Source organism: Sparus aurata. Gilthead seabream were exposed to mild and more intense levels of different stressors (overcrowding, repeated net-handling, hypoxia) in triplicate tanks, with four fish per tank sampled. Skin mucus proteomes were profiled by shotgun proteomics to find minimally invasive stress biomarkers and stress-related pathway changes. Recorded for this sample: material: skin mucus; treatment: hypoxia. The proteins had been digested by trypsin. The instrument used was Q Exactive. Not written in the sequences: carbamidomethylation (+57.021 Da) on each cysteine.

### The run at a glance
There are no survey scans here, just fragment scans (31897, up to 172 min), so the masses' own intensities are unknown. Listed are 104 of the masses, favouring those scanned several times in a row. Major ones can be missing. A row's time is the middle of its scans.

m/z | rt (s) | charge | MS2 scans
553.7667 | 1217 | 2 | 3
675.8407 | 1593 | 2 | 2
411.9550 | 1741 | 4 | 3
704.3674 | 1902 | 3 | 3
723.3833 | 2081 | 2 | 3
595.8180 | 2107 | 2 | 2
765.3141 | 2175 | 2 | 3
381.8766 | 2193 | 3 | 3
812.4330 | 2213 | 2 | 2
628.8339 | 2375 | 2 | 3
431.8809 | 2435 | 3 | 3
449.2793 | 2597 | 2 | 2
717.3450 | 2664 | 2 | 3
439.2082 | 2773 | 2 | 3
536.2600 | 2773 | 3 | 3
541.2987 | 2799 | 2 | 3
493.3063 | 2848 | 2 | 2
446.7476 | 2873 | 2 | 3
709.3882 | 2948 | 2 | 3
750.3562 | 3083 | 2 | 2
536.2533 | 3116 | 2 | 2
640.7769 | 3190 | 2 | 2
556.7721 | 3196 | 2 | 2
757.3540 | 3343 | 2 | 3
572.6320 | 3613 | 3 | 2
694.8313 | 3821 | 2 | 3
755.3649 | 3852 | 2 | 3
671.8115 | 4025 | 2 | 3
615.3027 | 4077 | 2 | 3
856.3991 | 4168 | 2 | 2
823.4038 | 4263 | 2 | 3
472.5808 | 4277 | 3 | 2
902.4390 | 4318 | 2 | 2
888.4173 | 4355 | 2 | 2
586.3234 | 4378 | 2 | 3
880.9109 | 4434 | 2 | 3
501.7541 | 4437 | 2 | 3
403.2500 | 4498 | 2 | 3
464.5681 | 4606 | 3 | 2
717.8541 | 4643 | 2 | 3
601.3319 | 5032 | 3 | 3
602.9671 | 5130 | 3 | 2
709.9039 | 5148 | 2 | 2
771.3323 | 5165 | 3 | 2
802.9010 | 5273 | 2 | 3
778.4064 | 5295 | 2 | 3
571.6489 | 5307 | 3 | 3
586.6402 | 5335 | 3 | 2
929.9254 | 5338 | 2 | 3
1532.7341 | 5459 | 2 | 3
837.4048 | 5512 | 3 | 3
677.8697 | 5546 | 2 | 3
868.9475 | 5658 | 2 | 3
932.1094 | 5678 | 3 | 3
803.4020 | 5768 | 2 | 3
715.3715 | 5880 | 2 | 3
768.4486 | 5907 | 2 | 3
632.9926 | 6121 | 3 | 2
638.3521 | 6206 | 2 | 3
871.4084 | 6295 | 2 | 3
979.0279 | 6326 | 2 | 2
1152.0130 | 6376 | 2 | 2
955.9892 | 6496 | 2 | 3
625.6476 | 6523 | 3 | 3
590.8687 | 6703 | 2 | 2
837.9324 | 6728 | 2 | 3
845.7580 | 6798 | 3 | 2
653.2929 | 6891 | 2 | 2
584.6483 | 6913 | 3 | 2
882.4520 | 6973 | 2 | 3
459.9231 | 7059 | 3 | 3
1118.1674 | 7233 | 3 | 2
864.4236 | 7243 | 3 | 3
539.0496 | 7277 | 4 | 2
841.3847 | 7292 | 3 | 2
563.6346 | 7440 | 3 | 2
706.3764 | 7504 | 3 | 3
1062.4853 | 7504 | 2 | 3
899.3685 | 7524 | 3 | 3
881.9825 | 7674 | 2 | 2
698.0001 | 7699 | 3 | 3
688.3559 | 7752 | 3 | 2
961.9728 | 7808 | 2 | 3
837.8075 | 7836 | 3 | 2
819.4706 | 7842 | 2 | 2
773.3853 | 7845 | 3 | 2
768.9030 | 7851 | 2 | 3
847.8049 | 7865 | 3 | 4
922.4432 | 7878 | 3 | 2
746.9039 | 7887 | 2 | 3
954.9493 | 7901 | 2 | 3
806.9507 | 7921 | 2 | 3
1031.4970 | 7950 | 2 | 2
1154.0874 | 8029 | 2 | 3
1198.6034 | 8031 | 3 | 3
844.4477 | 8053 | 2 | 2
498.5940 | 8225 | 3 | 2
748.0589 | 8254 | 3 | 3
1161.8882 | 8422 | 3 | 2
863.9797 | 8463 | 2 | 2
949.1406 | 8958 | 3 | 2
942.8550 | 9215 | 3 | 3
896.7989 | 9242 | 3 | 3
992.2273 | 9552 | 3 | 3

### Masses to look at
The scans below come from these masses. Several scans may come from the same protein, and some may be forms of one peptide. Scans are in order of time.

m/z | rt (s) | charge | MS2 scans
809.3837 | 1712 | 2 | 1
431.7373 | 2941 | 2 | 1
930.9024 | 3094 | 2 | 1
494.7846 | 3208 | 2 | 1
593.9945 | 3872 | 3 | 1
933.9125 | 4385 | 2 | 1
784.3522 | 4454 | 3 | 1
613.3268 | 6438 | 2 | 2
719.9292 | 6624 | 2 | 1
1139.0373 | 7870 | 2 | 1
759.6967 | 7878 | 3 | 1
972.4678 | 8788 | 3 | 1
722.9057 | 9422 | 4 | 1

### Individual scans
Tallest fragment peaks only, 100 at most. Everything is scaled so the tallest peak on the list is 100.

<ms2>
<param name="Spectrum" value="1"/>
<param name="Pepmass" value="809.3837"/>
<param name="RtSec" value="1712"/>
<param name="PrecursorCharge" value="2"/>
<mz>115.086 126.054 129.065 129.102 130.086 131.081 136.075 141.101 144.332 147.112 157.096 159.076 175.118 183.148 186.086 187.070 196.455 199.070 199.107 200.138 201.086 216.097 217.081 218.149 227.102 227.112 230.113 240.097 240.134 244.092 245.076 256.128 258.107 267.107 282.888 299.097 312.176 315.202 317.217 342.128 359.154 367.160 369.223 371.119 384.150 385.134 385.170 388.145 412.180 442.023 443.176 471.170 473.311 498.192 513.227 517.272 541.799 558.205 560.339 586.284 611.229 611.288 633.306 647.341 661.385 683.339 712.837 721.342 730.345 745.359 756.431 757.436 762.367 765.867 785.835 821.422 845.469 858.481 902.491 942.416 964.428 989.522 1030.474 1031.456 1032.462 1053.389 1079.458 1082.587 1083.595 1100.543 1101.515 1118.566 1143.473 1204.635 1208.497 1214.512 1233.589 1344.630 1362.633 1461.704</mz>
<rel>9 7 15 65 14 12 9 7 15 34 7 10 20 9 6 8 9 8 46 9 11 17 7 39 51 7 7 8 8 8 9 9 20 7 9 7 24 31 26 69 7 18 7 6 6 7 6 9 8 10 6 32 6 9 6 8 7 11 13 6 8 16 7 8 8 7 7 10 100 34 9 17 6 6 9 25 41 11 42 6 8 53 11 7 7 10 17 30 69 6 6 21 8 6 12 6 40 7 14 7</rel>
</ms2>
Interpreted peaks: 129.102 -> y1-H2O+, 130.086 -> y1-NH3+, 131.081 -> a2+, 147.112 -> y1+, 159.076 -> b2+, 200.138 -> y2-H2O+, 218.149 -> y2+, 256.128 -> b3+, 317.217 -> y3+, 342.128 -> int(PED), 367.160 -> b4-H2O+, 385.170 -> b4+, 471.170 -> int(PEDE), 473.311 -> y5+, 558.205 -> int(PEDES), 560.339 -> y6+, 611.229 -> b6-H2O+, 661.385 -> y7+, 721.342 -> y15-H2O++, 730.345 -> y15++, 765.867 -> y16++, 845.469 -> y9+, 902.491 -> y10+, 989.522 -> y11+, 1118.566 -> y12+, 1233.589 -> y13+, 1344.630 -> y14-H2O+, 1362.633 -> y14+
Assignment: SAPEDESGPSTSGVVAK
Estimated confidence: 0.99
Protein: RING-type E3 ubiquitin-protein ligase PPIL2 (PPIL2, A0A671U9C7)

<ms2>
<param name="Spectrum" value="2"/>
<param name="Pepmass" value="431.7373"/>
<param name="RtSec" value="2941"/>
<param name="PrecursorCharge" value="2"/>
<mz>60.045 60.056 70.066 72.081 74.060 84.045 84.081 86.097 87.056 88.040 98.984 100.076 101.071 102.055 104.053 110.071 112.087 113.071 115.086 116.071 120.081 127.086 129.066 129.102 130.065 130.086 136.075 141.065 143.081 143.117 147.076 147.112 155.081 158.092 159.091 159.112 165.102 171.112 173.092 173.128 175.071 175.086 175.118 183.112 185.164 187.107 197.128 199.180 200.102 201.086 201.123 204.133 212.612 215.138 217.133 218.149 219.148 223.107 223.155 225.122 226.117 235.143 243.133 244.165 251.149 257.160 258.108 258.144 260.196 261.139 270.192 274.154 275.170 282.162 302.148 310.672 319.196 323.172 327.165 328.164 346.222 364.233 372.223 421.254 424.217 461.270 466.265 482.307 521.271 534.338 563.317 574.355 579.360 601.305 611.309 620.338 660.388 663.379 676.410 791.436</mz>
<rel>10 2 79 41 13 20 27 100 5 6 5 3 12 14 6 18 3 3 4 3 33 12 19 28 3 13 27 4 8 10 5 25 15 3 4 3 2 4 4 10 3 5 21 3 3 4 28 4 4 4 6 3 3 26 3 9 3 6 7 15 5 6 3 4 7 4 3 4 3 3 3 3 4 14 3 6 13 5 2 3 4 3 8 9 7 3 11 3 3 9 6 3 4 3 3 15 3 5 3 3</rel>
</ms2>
Interpreted peaks: 70.066 -> P immonium, 74.060 -> T immonium, 84.045 -> E-H2O immonium, 84.081 -> K-NH3 immonium, 86.097 -> L/I immonium, 102.055 -> a1+, 120.081 -> F immonium, 127.086 -> int(GP-CO), 129.102 -> y1-H2O+, 130.086 -> y1-NH3+, 143.117 -> int(LG-CO), 147.112 -> y1+, 155.081 -> int(GP), 171.112 -> int(LG), 173.092 -> int(TA), 201.123 -> y2-NH3+, 215.138 -> a2+, 218.149 -> y2+, 225.122 -> b2-H2O+, 243.133 -> b2+, 282.162 -> y5++, 302.148 -> int(GPF), 310.672 -> y6++, 319.196 -> y3+, 466.265 -> y4+, 563.317 -> y5+, 620.338 -> y6+
Assignment: ELGPFTAK
Estimated confidence: 0.99
Protein: Calpain 1, (mu/I) large subunit b (A0A671V3P2)

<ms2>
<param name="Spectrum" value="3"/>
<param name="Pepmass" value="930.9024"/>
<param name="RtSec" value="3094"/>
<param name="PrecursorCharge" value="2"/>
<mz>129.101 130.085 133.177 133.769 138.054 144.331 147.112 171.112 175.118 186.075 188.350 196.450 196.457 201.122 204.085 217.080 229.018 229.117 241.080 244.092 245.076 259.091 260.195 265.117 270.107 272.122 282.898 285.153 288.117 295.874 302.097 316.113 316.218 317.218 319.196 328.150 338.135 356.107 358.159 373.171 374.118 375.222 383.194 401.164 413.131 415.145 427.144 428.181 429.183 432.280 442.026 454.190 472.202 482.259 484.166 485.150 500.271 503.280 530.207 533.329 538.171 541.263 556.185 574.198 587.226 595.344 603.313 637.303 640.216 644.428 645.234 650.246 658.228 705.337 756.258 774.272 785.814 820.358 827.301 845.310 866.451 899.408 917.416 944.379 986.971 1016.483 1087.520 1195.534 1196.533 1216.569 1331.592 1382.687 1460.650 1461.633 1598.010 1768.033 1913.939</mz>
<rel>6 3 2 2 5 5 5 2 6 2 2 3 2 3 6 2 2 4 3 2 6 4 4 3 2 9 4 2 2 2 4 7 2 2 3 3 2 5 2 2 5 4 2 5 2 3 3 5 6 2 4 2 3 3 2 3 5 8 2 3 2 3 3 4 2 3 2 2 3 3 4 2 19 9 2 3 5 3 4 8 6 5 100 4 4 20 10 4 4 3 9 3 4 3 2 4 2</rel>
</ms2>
Interpreted peaks: 129.101 -> y1-H2O+, 130.085 -> y1-NH3+, 147.112 -> y1+, 171.112 -> int(AV), 201.122 -> int(VE-CO), 217.080 -> int(ED-CO), 229.117 -> int(VE), 241.080 -> int(EE-H2O), 244.092 -> int(DQ), 245.076 -> int(ED), 259.091 -> int(EE), 260.195 -> y2+, 272.122 -> b3+, 316.113 -> int(DEA), 356.107 -> int(EED-H2O), 358.159 -> int(VEE), 373.171 -> a4+, 374.118 -> int(EED), 375.222 -> y3+, 401.164 -> b4+, 415.145 -> int(PDSD), 472.202 -> int(DQDI), 503.280 -> y4+, 530.207 -> b5+, 645.234 -> b6+, 658.228 -> int(PDSDQD), 705.337 -> y6+, 756.258 -> b7-H2O+, 774.272 -> b7+, 820.358 -> y7+, 827.301 -> b8-H2O+, 845.310 -> b8+, 899.408 -> y8-H2O+, 917.416 -> y8+, 944.379 -> b9+, 1016.483 -> y9+, 1087.520 -> y10+, 1216.569 -> y11+, 1331.592 -> y12+
Assignment: GDVEEDEAVPDSDQDIK
Estimated confidence: 0.99
Protein: Transportin 2 (LOC115575248, A0A671WT14)

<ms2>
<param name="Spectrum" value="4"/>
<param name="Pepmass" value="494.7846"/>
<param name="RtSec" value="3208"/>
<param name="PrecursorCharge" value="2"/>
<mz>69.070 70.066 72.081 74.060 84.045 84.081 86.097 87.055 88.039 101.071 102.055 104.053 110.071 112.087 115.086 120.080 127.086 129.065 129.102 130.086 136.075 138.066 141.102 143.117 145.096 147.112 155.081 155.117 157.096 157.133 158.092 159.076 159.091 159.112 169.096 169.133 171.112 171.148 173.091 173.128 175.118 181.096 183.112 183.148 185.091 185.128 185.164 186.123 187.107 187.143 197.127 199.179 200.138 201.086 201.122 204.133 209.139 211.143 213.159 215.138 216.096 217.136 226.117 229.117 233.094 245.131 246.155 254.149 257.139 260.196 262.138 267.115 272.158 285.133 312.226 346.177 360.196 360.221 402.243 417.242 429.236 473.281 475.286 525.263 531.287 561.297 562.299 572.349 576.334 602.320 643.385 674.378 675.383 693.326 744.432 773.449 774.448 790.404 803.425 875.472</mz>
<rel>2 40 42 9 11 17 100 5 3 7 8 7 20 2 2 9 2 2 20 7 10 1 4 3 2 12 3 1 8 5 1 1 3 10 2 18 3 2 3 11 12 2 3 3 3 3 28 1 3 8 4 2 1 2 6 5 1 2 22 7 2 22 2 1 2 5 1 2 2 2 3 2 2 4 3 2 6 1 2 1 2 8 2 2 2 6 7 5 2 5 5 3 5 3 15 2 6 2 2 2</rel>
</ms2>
Interpreted peaks: 72.081 -> V immonium, 74.060 -> T immonium, 84.045 -> Q-NH3 immonium, 86.097 -> L/I immonium, 101.071 -> Q immonium, 104.053 -> M immonium, 112.087 -> R-NH3 immonium, 158.092 -> y1-NH3+, 175.118 -> y1+, 217.136 -> a2+, 245.131 -> b2+, 254.149 -> int(TAV-H2O), 272.158 -> int(TAV), 346.177 -> b3+, 360.196 -> y3+, 429.236 -> y8-H2O++, 473.281 -> y4+, 572.349 -> y5+, 643.385 -> y6+, 744.432 -> y7+, 875.472 -> y8+
Assignment: IMTAVLGQR
Estimated confidence: 0.99
Protein: Villin like (VILL, A0A671X078)
Further peaks fit a co-eluting peptide: LVVLGSGGVGK, 2+, precursor 493.31. Ions: 147.112 -> y1+, 204.133 -> y2+, 213.159 -> b2+, 312.226 -> b3+, 360.221 -> y4+, 417.242 -> y5+, 561.297 -> y7+, 674.378 -> y8+, 773.449 -> y9+

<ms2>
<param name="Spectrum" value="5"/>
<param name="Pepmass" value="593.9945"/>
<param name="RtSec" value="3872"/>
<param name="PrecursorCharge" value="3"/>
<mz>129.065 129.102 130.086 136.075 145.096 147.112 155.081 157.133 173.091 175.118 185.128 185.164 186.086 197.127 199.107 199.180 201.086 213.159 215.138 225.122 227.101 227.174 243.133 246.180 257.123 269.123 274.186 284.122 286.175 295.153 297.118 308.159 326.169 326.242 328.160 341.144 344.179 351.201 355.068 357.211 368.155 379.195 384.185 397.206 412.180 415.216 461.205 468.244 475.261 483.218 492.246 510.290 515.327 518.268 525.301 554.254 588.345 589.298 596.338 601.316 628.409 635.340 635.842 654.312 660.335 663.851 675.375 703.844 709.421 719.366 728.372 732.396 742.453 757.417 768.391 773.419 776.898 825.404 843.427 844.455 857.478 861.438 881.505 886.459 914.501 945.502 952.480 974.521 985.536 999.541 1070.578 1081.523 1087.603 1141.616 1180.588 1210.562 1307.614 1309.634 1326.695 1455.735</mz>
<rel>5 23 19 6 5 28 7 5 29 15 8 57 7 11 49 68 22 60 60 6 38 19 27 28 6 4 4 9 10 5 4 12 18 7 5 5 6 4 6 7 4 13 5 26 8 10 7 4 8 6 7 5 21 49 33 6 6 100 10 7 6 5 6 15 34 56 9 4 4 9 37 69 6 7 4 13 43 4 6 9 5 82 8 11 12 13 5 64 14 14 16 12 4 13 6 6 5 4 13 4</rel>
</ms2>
Interpreted peaks: 129.102 -> y1-H2O+, 130.086 -> y1-NH3+, 147.112 -> y1+, 186.086 -> int(GGA), 199.180 -> a2+, 227.174 -> b2+, 246.180 -> y2+, 257.123 -> int(GGAA), 284.122 -> int(PEG), 341.144 -> int(PEGG), 357.211 -> y3-H2O+, 397.206 -> int(IPEG), 412.180 -> int(PEGGA), 483.218 -> int(PEGGAA), 510.290 -> b5+, 518.268 -> y15+++, 601.316 -> y5+, 635.340 -> y12++, 635.842 -> y12++ M+1, 663.851 -> y13++, 719.366 -> y14-H2O++, 728.372 -> y14++, 757.417 -> y6+, 768.391 -> y15-NH3++, 776.898 -> y15++, 886.459 -> y7+, 999.541 -> y8+, 1070.578 -> y9+, 1141.616 -> y10+, 1326.695 -> y13+, 1455.735 -> y14+
Assignment: LIPEGGAAALERPEEVK isolated at M+1
Estimated confidence: 0.90
Protein: 2-oxoglutarate dehydrogenase complex component E1 (OGDH, A0A671TLQ0)

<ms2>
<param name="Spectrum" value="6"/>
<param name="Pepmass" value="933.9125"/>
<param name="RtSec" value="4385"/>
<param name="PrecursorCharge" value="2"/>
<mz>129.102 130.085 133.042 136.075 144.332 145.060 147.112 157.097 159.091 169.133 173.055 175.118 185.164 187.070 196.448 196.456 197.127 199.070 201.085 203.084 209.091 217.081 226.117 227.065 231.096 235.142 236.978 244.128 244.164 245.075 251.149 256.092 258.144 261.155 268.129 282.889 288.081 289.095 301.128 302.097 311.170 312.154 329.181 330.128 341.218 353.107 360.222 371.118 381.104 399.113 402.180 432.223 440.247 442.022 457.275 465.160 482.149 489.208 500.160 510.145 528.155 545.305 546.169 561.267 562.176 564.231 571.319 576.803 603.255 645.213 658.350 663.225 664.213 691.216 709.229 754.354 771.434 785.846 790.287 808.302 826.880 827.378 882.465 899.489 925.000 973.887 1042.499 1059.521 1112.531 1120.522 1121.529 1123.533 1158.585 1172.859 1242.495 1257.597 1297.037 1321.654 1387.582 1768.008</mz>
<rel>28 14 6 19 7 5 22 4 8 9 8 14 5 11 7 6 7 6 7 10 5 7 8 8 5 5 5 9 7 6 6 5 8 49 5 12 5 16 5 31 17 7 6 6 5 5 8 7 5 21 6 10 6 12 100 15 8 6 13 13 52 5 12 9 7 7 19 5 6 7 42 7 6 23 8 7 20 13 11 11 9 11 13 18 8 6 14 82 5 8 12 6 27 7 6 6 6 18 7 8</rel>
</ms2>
Interpreted peaks: 129.102 -> y1-H2O+, 130.085 -> y1-NH3+, 133.042 -> C(cam) immonium, 136.075 -> Y immonium, 145.060 -> int(N[+0.9840]G-CO), 147.112 -> y1+, 169.133 -> int(PV-CO), 173.055 -> int(N[+0.9840]G), 187.070 -> int(GE), 197.127 -> int(PV), 217.081 -> a2+, 227.065 -> b2-H2O+, 244.128 -> y2-NH3+, 245.075 -> b2+, 261.155 -> y2+, 288.081 -> int(DN[+0.9840]G), 289.095 -> int(CQ), 302.097 -> int(N[+0.9840]GE), 311.170 -> int(NPV), 329.181 -> int(QLS), 360.222 -> y3+, 399.113 -> b4-H2O+, 402.180 -> int(CQL), 440.247 -> y4-NH3+, 457.275 -> y4+, 465.160 -> int(N[+0.9840]GEY), 489.208 -> int(CQLS), 528.155 -> b5-H2O+, 546.169 -> b5+, 571.319 -> y5+, 658.350 -> y6+, 691.216 -> b6-H2O+, 709.229 -> b6+, 754.354 -> y13++, 771.434 -> y7+, 790.287 -> b7-H2O+, 808.302 -> b7+, 882.465 -> y8-NH3+, 899.489 -> y8+, 1042.499 -> y9-NH3+, 1059.521 -> y9+, 1158.585 -> y10+, 1321.654 -> y11+
Assignment: EDN[+0.9840]GEYVCQLSNPVNK
Estimated confidence: 0.98
Protein: Carcinoembryonic antigen-related cell adhesion molecule 20-like (LOC115577700, A0A671TXM6)

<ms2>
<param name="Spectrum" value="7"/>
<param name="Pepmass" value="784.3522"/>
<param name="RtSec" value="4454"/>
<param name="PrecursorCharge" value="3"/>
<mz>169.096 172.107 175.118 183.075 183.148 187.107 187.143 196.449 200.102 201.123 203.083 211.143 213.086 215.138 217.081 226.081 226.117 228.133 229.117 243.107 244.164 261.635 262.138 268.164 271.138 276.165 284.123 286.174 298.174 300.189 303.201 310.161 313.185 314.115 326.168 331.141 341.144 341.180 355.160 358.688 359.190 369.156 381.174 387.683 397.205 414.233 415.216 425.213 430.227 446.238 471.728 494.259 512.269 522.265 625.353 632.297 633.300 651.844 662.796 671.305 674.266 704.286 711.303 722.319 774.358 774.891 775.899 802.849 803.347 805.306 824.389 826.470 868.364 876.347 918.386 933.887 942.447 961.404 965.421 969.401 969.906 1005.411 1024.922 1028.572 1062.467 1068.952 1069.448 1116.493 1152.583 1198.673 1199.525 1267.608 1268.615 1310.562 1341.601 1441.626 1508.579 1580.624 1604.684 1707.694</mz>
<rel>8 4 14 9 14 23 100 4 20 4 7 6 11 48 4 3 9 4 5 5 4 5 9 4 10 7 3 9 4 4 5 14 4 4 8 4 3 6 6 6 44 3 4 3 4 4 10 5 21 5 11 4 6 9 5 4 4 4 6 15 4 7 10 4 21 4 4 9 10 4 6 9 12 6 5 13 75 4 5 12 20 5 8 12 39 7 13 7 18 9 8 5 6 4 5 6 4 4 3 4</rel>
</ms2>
Interpreted peaks: 187.143 -> a2+, 215.138 -> b2+, 262.138 -> y2+, 268.164 -> b3-H2O+, 271.138 -> int(AQA), 284.123 -> int(APD), 286.174 -> b3+, 313.185 -> int(LAQ), 331.141 -> int(QAM), 341.144 -> int(PDQ), 341.180 -> y3-H2O+, 359.190 -> y3+, 397.205 -> b4-NH3+, 414.233 -> b4+, 430.227 -> y4+, 704.286 -> int(PDQYEA), 802.849 -> y13++, 803.347 -> y13++ M+1, 868.364 -> y14++, 933.887 -> y15++, 961.404 -> b16++, 965.421 -> y8+, 969.401 -> y16++, 969.906 -> y16++ M+1, 1024.922 -> y17-NH3++, 1062.467 -> y9+, 1068.952 -> y18++, 1069.448 -> y18++ M+1, 1116.493 -> y19-H2O++, 1199.525 -> y10+, 1310.562 -> y11-NH3+, 1441.626 -> y12+, 1604.684 -> y13+
Assignment: TLAQAMMYNQHPDQYEAPDK
Estimated confidence: 0.99
Protein: Transportin 2 (LOC115575248, A0A671WT14)
Further peaks fit a co-eluting peptide: SVIDPIPAPEGDAASK, 2+, precursor 783.90. Ions: 187.107 -> b2+, 300.189 -> b3+, 415.216 -> b4+, 512.269 -> b5+, 625.353 -> b6+, 774.358 -> y8+, 942.447 -> y10+, 1152.583 -> y12+, 1267.608 -> y13+

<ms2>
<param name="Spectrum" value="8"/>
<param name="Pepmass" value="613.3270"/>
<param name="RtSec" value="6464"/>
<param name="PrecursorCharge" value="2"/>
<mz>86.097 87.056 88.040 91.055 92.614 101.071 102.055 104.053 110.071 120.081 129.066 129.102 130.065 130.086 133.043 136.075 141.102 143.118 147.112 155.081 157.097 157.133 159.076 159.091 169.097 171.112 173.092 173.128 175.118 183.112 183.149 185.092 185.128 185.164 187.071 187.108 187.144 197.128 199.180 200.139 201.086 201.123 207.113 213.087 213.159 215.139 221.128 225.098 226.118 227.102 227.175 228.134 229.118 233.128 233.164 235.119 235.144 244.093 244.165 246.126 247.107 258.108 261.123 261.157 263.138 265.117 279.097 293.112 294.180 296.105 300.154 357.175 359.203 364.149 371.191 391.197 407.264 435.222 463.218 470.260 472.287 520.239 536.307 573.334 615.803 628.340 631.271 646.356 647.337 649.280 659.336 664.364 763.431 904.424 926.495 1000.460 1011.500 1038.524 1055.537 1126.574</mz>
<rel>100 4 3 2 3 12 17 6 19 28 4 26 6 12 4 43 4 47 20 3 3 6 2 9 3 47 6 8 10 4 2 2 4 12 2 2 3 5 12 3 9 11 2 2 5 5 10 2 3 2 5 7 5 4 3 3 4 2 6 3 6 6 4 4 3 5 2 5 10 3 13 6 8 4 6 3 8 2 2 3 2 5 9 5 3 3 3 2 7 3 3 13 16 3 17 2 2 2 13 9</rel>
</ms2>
Interpreted peaks: 86.097 -> L/I immonium, 101.071 -> Q immonium, 102.055 -> E immonium, 120.081 -> F immonium, 129.102 -> y1-H2O+, 130.086 -> y1-NH3+, 136.075 -> Y immonium, 143.118 -> a2+, 147.112 -> y1+, 171.112 -> b2+, 173.092 -> int(AE-CO), 200.139 -> int(VQ-CO), 201.086 -> int(AE), 228.134 -> int(VQ), 233.164 -> int(LF-CO), 235.144 -> int(YV-CO), 258.108 -> int(QE), 261.157 -> int(LF), 263.138 -> int(YV), 265.117 -> int(EY-CO), 293.112 -> int(EY), 294.180 -> y2+, 300.154 -> b3+, 357.175 -> int(VQE), 364.149 -> int(AEY), 371.191 -> int(QEL), 391.197 -> int(YVQ), 407.264 -> y3+, 435.222 -> a4+, 463.218 -> b4+, 470.260 -> int(VQEL), 520.239 -> int(EYVQ), 536.307 -> y4+, 646.356 -> y5-H2O+, 647.337 -> y5-NH3+, 664.364 -> y5+, 763.431 -> y6+, 926.495 -> y7+, 1055.537 -> y8+, 1126.574 -> y9+
Assignment: VAEYVQELFK
Estimated confidence: 0.99
Protein: Zgc:152830 (zgc:152830, A0A671U9K6)

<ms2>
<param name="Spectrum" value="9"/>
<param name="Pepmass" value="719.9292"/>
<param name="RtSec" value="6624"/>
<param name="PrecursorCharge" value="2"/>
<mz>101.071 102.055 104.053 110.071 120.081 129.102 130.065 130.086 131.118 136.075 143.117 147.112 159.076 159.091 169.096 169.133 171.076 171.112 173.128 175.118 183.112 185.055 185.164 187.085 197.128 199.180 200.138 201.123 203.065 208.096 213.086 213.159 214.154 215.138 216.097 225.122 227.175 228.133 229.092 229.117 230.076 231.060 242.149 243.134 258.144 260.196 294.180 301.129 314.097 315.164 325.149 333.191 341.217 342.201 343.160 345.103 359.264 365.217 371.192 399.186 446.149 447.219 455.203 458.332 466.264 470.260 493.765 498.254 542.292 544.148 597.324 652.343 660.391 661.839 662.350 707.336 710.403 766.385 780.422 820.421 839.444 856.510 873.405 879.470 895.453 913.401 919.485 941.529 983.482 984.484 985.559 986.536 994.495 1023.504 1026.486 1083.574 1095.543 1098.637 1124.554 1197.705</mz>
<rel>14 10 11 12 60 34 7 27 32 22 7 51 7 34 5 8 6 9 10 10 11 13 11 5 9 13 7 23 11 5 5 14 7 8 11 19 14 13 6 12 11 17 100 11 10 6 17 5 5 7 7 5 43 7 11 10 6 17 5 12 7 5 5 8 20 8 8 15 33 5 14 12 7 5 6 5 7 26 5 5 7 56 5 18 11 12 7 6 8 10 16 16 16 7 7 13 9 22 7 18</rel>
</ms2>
Interpreted peaks: 101.071 -> Q immonium, 102.055 -> E immonium, 129.102 -> y1-H2O+, 130.086 -> y1-NH3+, 147.112 -> y1+, 214.154 -> a2+, 225.122 -> b2-NH3+, 242.149 -> b2+, 260.196 -> y2+, 341.217 -> b3+, 342.201 -> int(VLE), 359.264 -> y3+, 399.186 -> int(PVSD), 458.332 -> y4+, 470.260 -> int(QVLE), 498.254 -> int(PVSDV), 597.324 -> int(PVSDVV), 660.391 -> y6+, 856.510 -> y8+, 985.559 -> y9+, 1098.637 -> y10+, 1197.705 -> y11+
Assignment: LQVLEPVSDVVIK
Estimated confidence: 0.99
Protein: Carcinoembryonic antigen-related cell adhesion molecule 20-like (LOC115577700, A0A671TXM6)

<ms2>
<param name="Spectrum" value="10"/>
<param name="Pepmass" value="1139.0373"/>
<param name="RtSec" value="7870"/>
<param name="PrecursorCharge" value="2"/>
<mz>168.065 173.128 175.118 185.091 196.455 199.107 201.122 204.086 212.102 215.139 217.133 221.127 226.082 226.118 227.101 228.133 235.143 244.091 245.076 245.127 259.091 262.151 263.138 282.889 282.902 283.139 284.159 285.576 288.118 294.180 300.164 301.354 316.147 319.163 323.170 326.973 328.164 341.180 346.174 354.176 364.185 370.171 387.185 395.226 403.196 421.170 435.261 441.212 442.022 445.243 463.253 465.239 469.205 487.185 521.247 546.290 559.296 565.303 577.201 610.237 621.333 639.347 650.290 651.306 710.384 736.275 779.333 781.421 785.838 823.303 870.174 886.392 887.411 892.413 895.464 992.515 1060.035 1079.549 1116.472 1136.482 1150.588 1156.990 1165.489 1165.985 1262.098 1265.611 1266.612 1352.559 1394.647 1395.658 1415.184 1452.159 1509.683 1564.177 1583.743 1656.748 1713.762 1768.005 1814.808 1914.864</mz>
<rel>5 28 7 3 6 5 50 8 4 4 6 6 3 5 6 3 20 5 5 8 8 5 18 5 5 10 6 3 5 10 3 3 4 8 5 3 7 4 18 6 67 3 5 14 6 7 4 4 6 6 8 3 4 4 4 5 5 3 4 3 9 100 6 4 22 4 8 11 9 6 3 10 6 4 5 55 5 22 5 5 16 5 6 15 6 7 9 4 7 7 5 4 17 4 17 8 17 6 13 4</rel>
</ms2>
Interpreted peaks: 173.128 -> a2+, 185.091 -> int(SP), 201.122 -> b2+, 212.102 -> int(PN), 217.133 -> int(PF-CO), 235.143 -> int(VY-CO), 245.076 -> int(DE), 245.127 -> int(PF), 263.138 -> int(VY), 283.139 -> int(PNA), 294.180 -> y2+, 346.174 -> b3-H2O+, 354.176 -> int(PNAA), 364.185 -> b3+, 370.171 -> int(ASPN), 395.226 -> y3+, 421.170 -> int(TGFD), 435.261 -> a4+, 445.243 -> b4-H2O+, 463.253 -> b4+, 546.290 -> b5-H2O+, 639.347 -> y5+, 710.384 -> y6+, 781.421 -> y7+, 895.464 -> y8+, 992.515 -> y9+, 1079.549 -> y10+, 1150.588 -> y11+, 1265.611 -> y12+, 1266.612 -> y12+ M+1, 1394.647 -> y13+, 1395.658 -> y13+ M+1, 1509.683 -> y14+, 1656.748 -> y15+, 1713.762 -> y16+, 1814.808 -> y17+
Assignment: TVYVTGFDEDASPNAAPFTFK
Estimated confidence: 0.99
Protein: Uncharacterized LOC115591284 (LOC115591284, A0A671UTC1)

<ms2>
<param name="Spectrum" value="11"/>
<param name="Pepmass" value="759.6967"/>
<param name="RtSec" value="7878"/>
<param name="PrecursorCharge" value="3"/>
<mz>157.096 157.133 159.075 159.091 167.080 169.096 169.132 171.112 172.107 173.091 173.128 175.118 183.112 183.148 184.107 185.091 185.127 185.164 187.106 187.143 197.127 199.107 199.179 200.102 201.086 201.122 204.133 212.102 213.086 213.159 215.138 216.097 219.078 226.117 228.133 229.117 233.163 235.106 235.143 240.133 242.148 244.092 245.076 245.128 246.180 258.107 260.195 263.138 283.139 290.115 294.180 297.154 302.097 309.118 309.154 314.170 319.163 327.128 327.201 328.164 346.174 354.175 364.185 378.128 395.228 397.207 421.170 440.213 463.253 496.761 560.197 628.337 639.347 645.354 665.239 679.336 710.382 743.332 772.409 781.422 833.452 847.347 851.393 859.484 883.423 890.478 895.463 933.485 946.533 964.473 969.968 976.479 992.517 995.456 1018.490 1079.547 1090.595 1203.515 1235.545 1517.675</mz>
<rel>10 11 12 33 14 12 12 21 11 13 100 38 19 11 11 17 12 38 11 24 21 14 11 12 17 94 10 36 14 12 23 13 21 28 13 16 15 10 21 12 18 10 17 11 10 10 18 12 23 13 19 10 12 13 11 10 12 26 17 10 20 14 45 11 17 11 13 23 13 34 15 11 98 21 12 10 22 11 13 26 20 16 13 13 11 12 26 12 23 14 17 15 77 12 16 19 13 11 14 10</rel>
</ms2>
Same neutral mass as scan 10, in a different charge state and at about the same time. The peaks in common include that scan's y2+, y3+, y5+, y6+, y7+, y8+, y9+ and y10+.
Interpreted peaks: 173.128 -> a2+, 183.112 -> b2-H2O+, 201.122 -> b2+, 240.133 -> int(AAP), 263.138 -> y4-NH3++, 283.139 -> int(PNA), 294.180 -> y2+, 346.174 -> b3-H2O+, 354.175 -> int(PNAA), 364.185 -> b3+, 395.228 -> y3+, 421.170 -> int(TGFD), 463.253 -> b4+, 496.761 -> y9++, 639.347 -> y5+, 710.382 -> y6+, 781.422 -> y7+, 883.423 -> b8+, 895.463 -> y8+, 992.517 -> y9+, 1079.547 -> y10+
Assignment: TVYVTGFDEDASPNAAPFTFK
Estimated confidence: 0.99
Protein: Uncharacterized LOC115591284 (LOC115591284, A0A671UTC1)

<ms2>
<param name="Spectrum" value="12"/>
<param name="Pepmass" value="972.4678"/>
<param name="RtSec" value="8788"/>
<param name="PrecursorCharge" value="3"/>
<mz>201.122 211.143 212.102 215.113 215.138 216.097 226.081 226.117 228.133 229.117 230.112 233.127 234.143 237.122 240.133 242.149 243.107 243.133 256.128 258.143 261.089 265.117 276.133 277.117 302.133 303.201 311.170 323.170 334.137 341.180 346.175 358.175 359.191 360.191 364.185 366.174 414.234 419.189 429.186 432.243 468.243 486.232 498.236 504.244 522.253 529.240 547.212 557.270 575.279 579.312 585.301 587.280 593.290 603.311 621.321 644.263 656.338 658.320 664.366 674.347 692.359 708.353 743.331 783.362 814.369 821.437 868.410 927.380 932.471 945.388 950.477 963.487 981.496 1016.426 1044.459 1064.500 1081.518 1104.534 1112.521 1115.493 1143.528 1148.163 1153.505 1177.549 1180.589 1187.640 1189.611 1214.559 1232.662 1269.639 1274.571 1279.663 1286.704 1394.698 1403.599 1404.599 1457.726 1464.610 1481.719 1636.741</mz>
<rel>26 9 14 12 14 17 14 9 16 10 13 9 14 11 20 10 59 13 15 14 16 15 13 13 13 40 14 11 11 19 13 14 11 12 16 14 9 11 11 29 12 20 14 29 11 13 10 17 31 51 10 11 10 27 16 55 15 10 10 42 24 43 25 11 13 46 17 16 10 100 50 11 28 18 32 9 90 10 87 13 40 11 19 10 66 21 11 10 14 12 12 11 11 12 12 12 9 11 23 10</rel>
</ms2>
Interpreted peaks: 201.122 -> int(TV), 215.138 -> int(EL-CO), 237.122 -> int(TY-CO), 240.133 -> b3-H2O+, 243.133 -> int(EL), 258.143 -> b3+, 261.089 -> int(ME), 265.117 -> int(TY), 277.117 -> int(EF), 302.133 -> int(DVS), 303.201 -> y3+, 323.170 -> int(APPG), 334.137 -> int(FEG), 341.180 -> b4-H2O+, 346.175 -> int(VTY-H2O), 359.191 -> b4+, 364.185 -> int(VTY), 366.174 -> int(PPGN), 414.234 -> y4-H2O+, 432.243 -> y4+, 504.244 -> b5-H2O+, 522.253 -> b5+, 529.240 -> int(PPGNY), 547.212 -> int(PGNYD), 579.312 -> y5+, 603.311 -> b6-H2O+, 621.321 -> b6+, 644.263 -> int(PPGNYD), 664.366 -> a7+, 674.347 -> b7-H2O+, 692.359 -> b7+, 708.353 -> y6+, 821.437 -> y7+, 932.471 -> y8-H2O+, 950.477 -> y8+, 1064.500 -> y9-NH3+, 1081.518 -> y9+, 1112.521 -> y20++, 1180.589 -> y10+, 1279.663 -> y11+, 1481.719 -> y13+, 1636.741 -> b16+
Assignment: GTVTYVAPPGNYDVSDVVMELEFEGVK
Estimated confidence: 0.99
Protein: H(+)-transporting two-sector ATPase (ATP6V1A, A0A671W5Z2)

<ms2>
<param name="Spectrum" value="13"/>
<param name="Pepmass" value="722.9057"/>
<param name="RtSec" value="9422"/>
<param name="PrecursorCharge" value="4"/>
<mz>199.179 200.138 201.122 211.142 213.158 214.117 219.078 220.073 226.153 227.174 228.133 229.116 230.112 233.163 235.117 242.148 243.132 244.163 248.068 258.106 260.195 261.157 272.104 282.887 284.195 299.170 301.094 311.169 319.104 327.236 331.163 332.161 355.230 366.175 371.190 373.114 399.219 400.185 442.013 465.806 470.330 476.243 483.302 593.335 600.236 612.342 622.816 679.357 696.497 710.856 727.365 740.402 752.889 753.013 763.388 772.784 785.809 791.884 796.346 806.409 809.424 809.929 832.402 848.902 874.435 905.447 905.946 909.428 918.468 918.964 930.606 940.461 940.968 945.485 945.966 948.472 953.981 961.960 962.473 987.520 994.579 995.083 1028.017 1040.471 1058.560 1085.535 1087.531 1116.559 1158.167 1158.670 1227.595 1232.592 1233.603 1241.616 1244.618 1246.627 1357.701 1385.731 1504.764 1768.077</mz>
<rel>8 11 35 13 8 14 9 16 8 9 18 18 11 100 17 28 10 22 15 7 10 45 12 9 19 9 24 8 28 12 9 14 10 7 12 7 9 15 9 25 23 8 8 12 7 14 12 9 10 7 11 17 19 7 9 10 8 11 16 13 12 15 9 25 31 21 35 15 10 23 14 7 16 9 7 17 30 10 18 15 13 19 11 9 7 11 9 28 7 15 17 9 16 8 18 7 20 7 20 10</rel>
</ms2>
Interpreted peaks: 220.073 -> a2+, 248.068 -> b2+, 260.195 -> y2+, 301.094 -> b3-H2O+, 319.104 -> b3+, 465.806 -> y8++, 470.330 -> y4+, 696.497 -> y6+, 930.606 -> y8+, 994.579 -> y17++, 995.083 -> y17++ M+1, 1158.167 -> y20++, 1158.670 -> y20++ M+1
Assignment: CSAAALDVLANVFRDELLPHLLPLLK
Estimated confidence: 0.90
Protein: Transportin 2 (LOC115575248, A0A671WT14)
Further peaks fit a co-eluting peptide: LGLALNYSVFHYEIANNPK, 3+, precursor 721.71. Ions: 244.163 -> y2+, 284.195 -> b3+, 355.230 -> b4+, 948.472 -> y8+, 1085.535 -> y9+, 1232.592 -> y10+

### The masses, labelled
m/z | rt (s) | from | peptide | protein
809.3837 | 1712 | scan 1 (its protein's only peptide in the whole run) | SAPEDESGPSTSGVVAK | PPIL2 (rests on one peptide)
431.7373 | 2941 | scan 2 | ELGPFTAK | Calpain 1, (mu/I) large subunit b (A0A671V3P2)
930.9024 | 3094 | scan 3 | GDVEEDEAVPDSDQDIK | Transportin 2 (A0A671WT14)
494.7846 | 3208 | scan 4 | IMTAVLGQR | VILL
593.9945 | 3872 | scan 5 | LIPEGGAAALERPEEVK isolated at M+1 | OGDH
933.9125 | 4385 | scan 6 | EDN[+0.9840]GEYVCQLSNPVNK | Carcinoembryonic antigen-related cell adhesion molecule 20-like (A0A671TXM6)
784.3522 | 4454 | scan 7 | TLAQAMMYNQHPDQYEAPDK | Transportin 2 (A0A671WT14)
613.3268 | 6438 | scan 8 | VAEYVQELFK | Zgc:152830 (A0A671U9K6)
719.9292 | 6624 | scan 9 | LQVLEPVSDVVIK | Carcinoembryonic antigen-related cell adhesion molecule 20-like (A0A671TXM6)
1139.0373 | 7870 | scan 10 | TVYVTGFDEDASPNAAPFTFK | Uncharacterized LOC115591284 (A0A671UTC1)
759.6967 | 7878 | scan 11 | TVYVTGFDEDASPNAAPFTFK | Uncharacterized LOC115591284 (A0A671UTC1)
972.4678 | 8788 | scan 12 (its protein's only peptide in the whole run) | GTVTYVAPPGNYDVSDVVMELEFEGVK | ATP6V1A (rests on one peptide)
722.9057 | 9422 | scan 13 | CSAAALDVLANVFRDELLPHLLPLLK | Transportin 2 (A0A671WT14)

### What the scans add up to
- Scans 3, 7 and 13: 3 peptides of Transportin 2 (LOC115575248, A0A671WT14). These scans cover residues 318-334, 377-402 and 618-637 of its 901 residues.
- Scans 6 and 9: 2 peptides of Carcinoembryonic antigen-related cell adhesion molecule 20-like (LOC115577700, A0A671TXM6). These scans cover residues 124-136 and 385-400 of its 540 residues.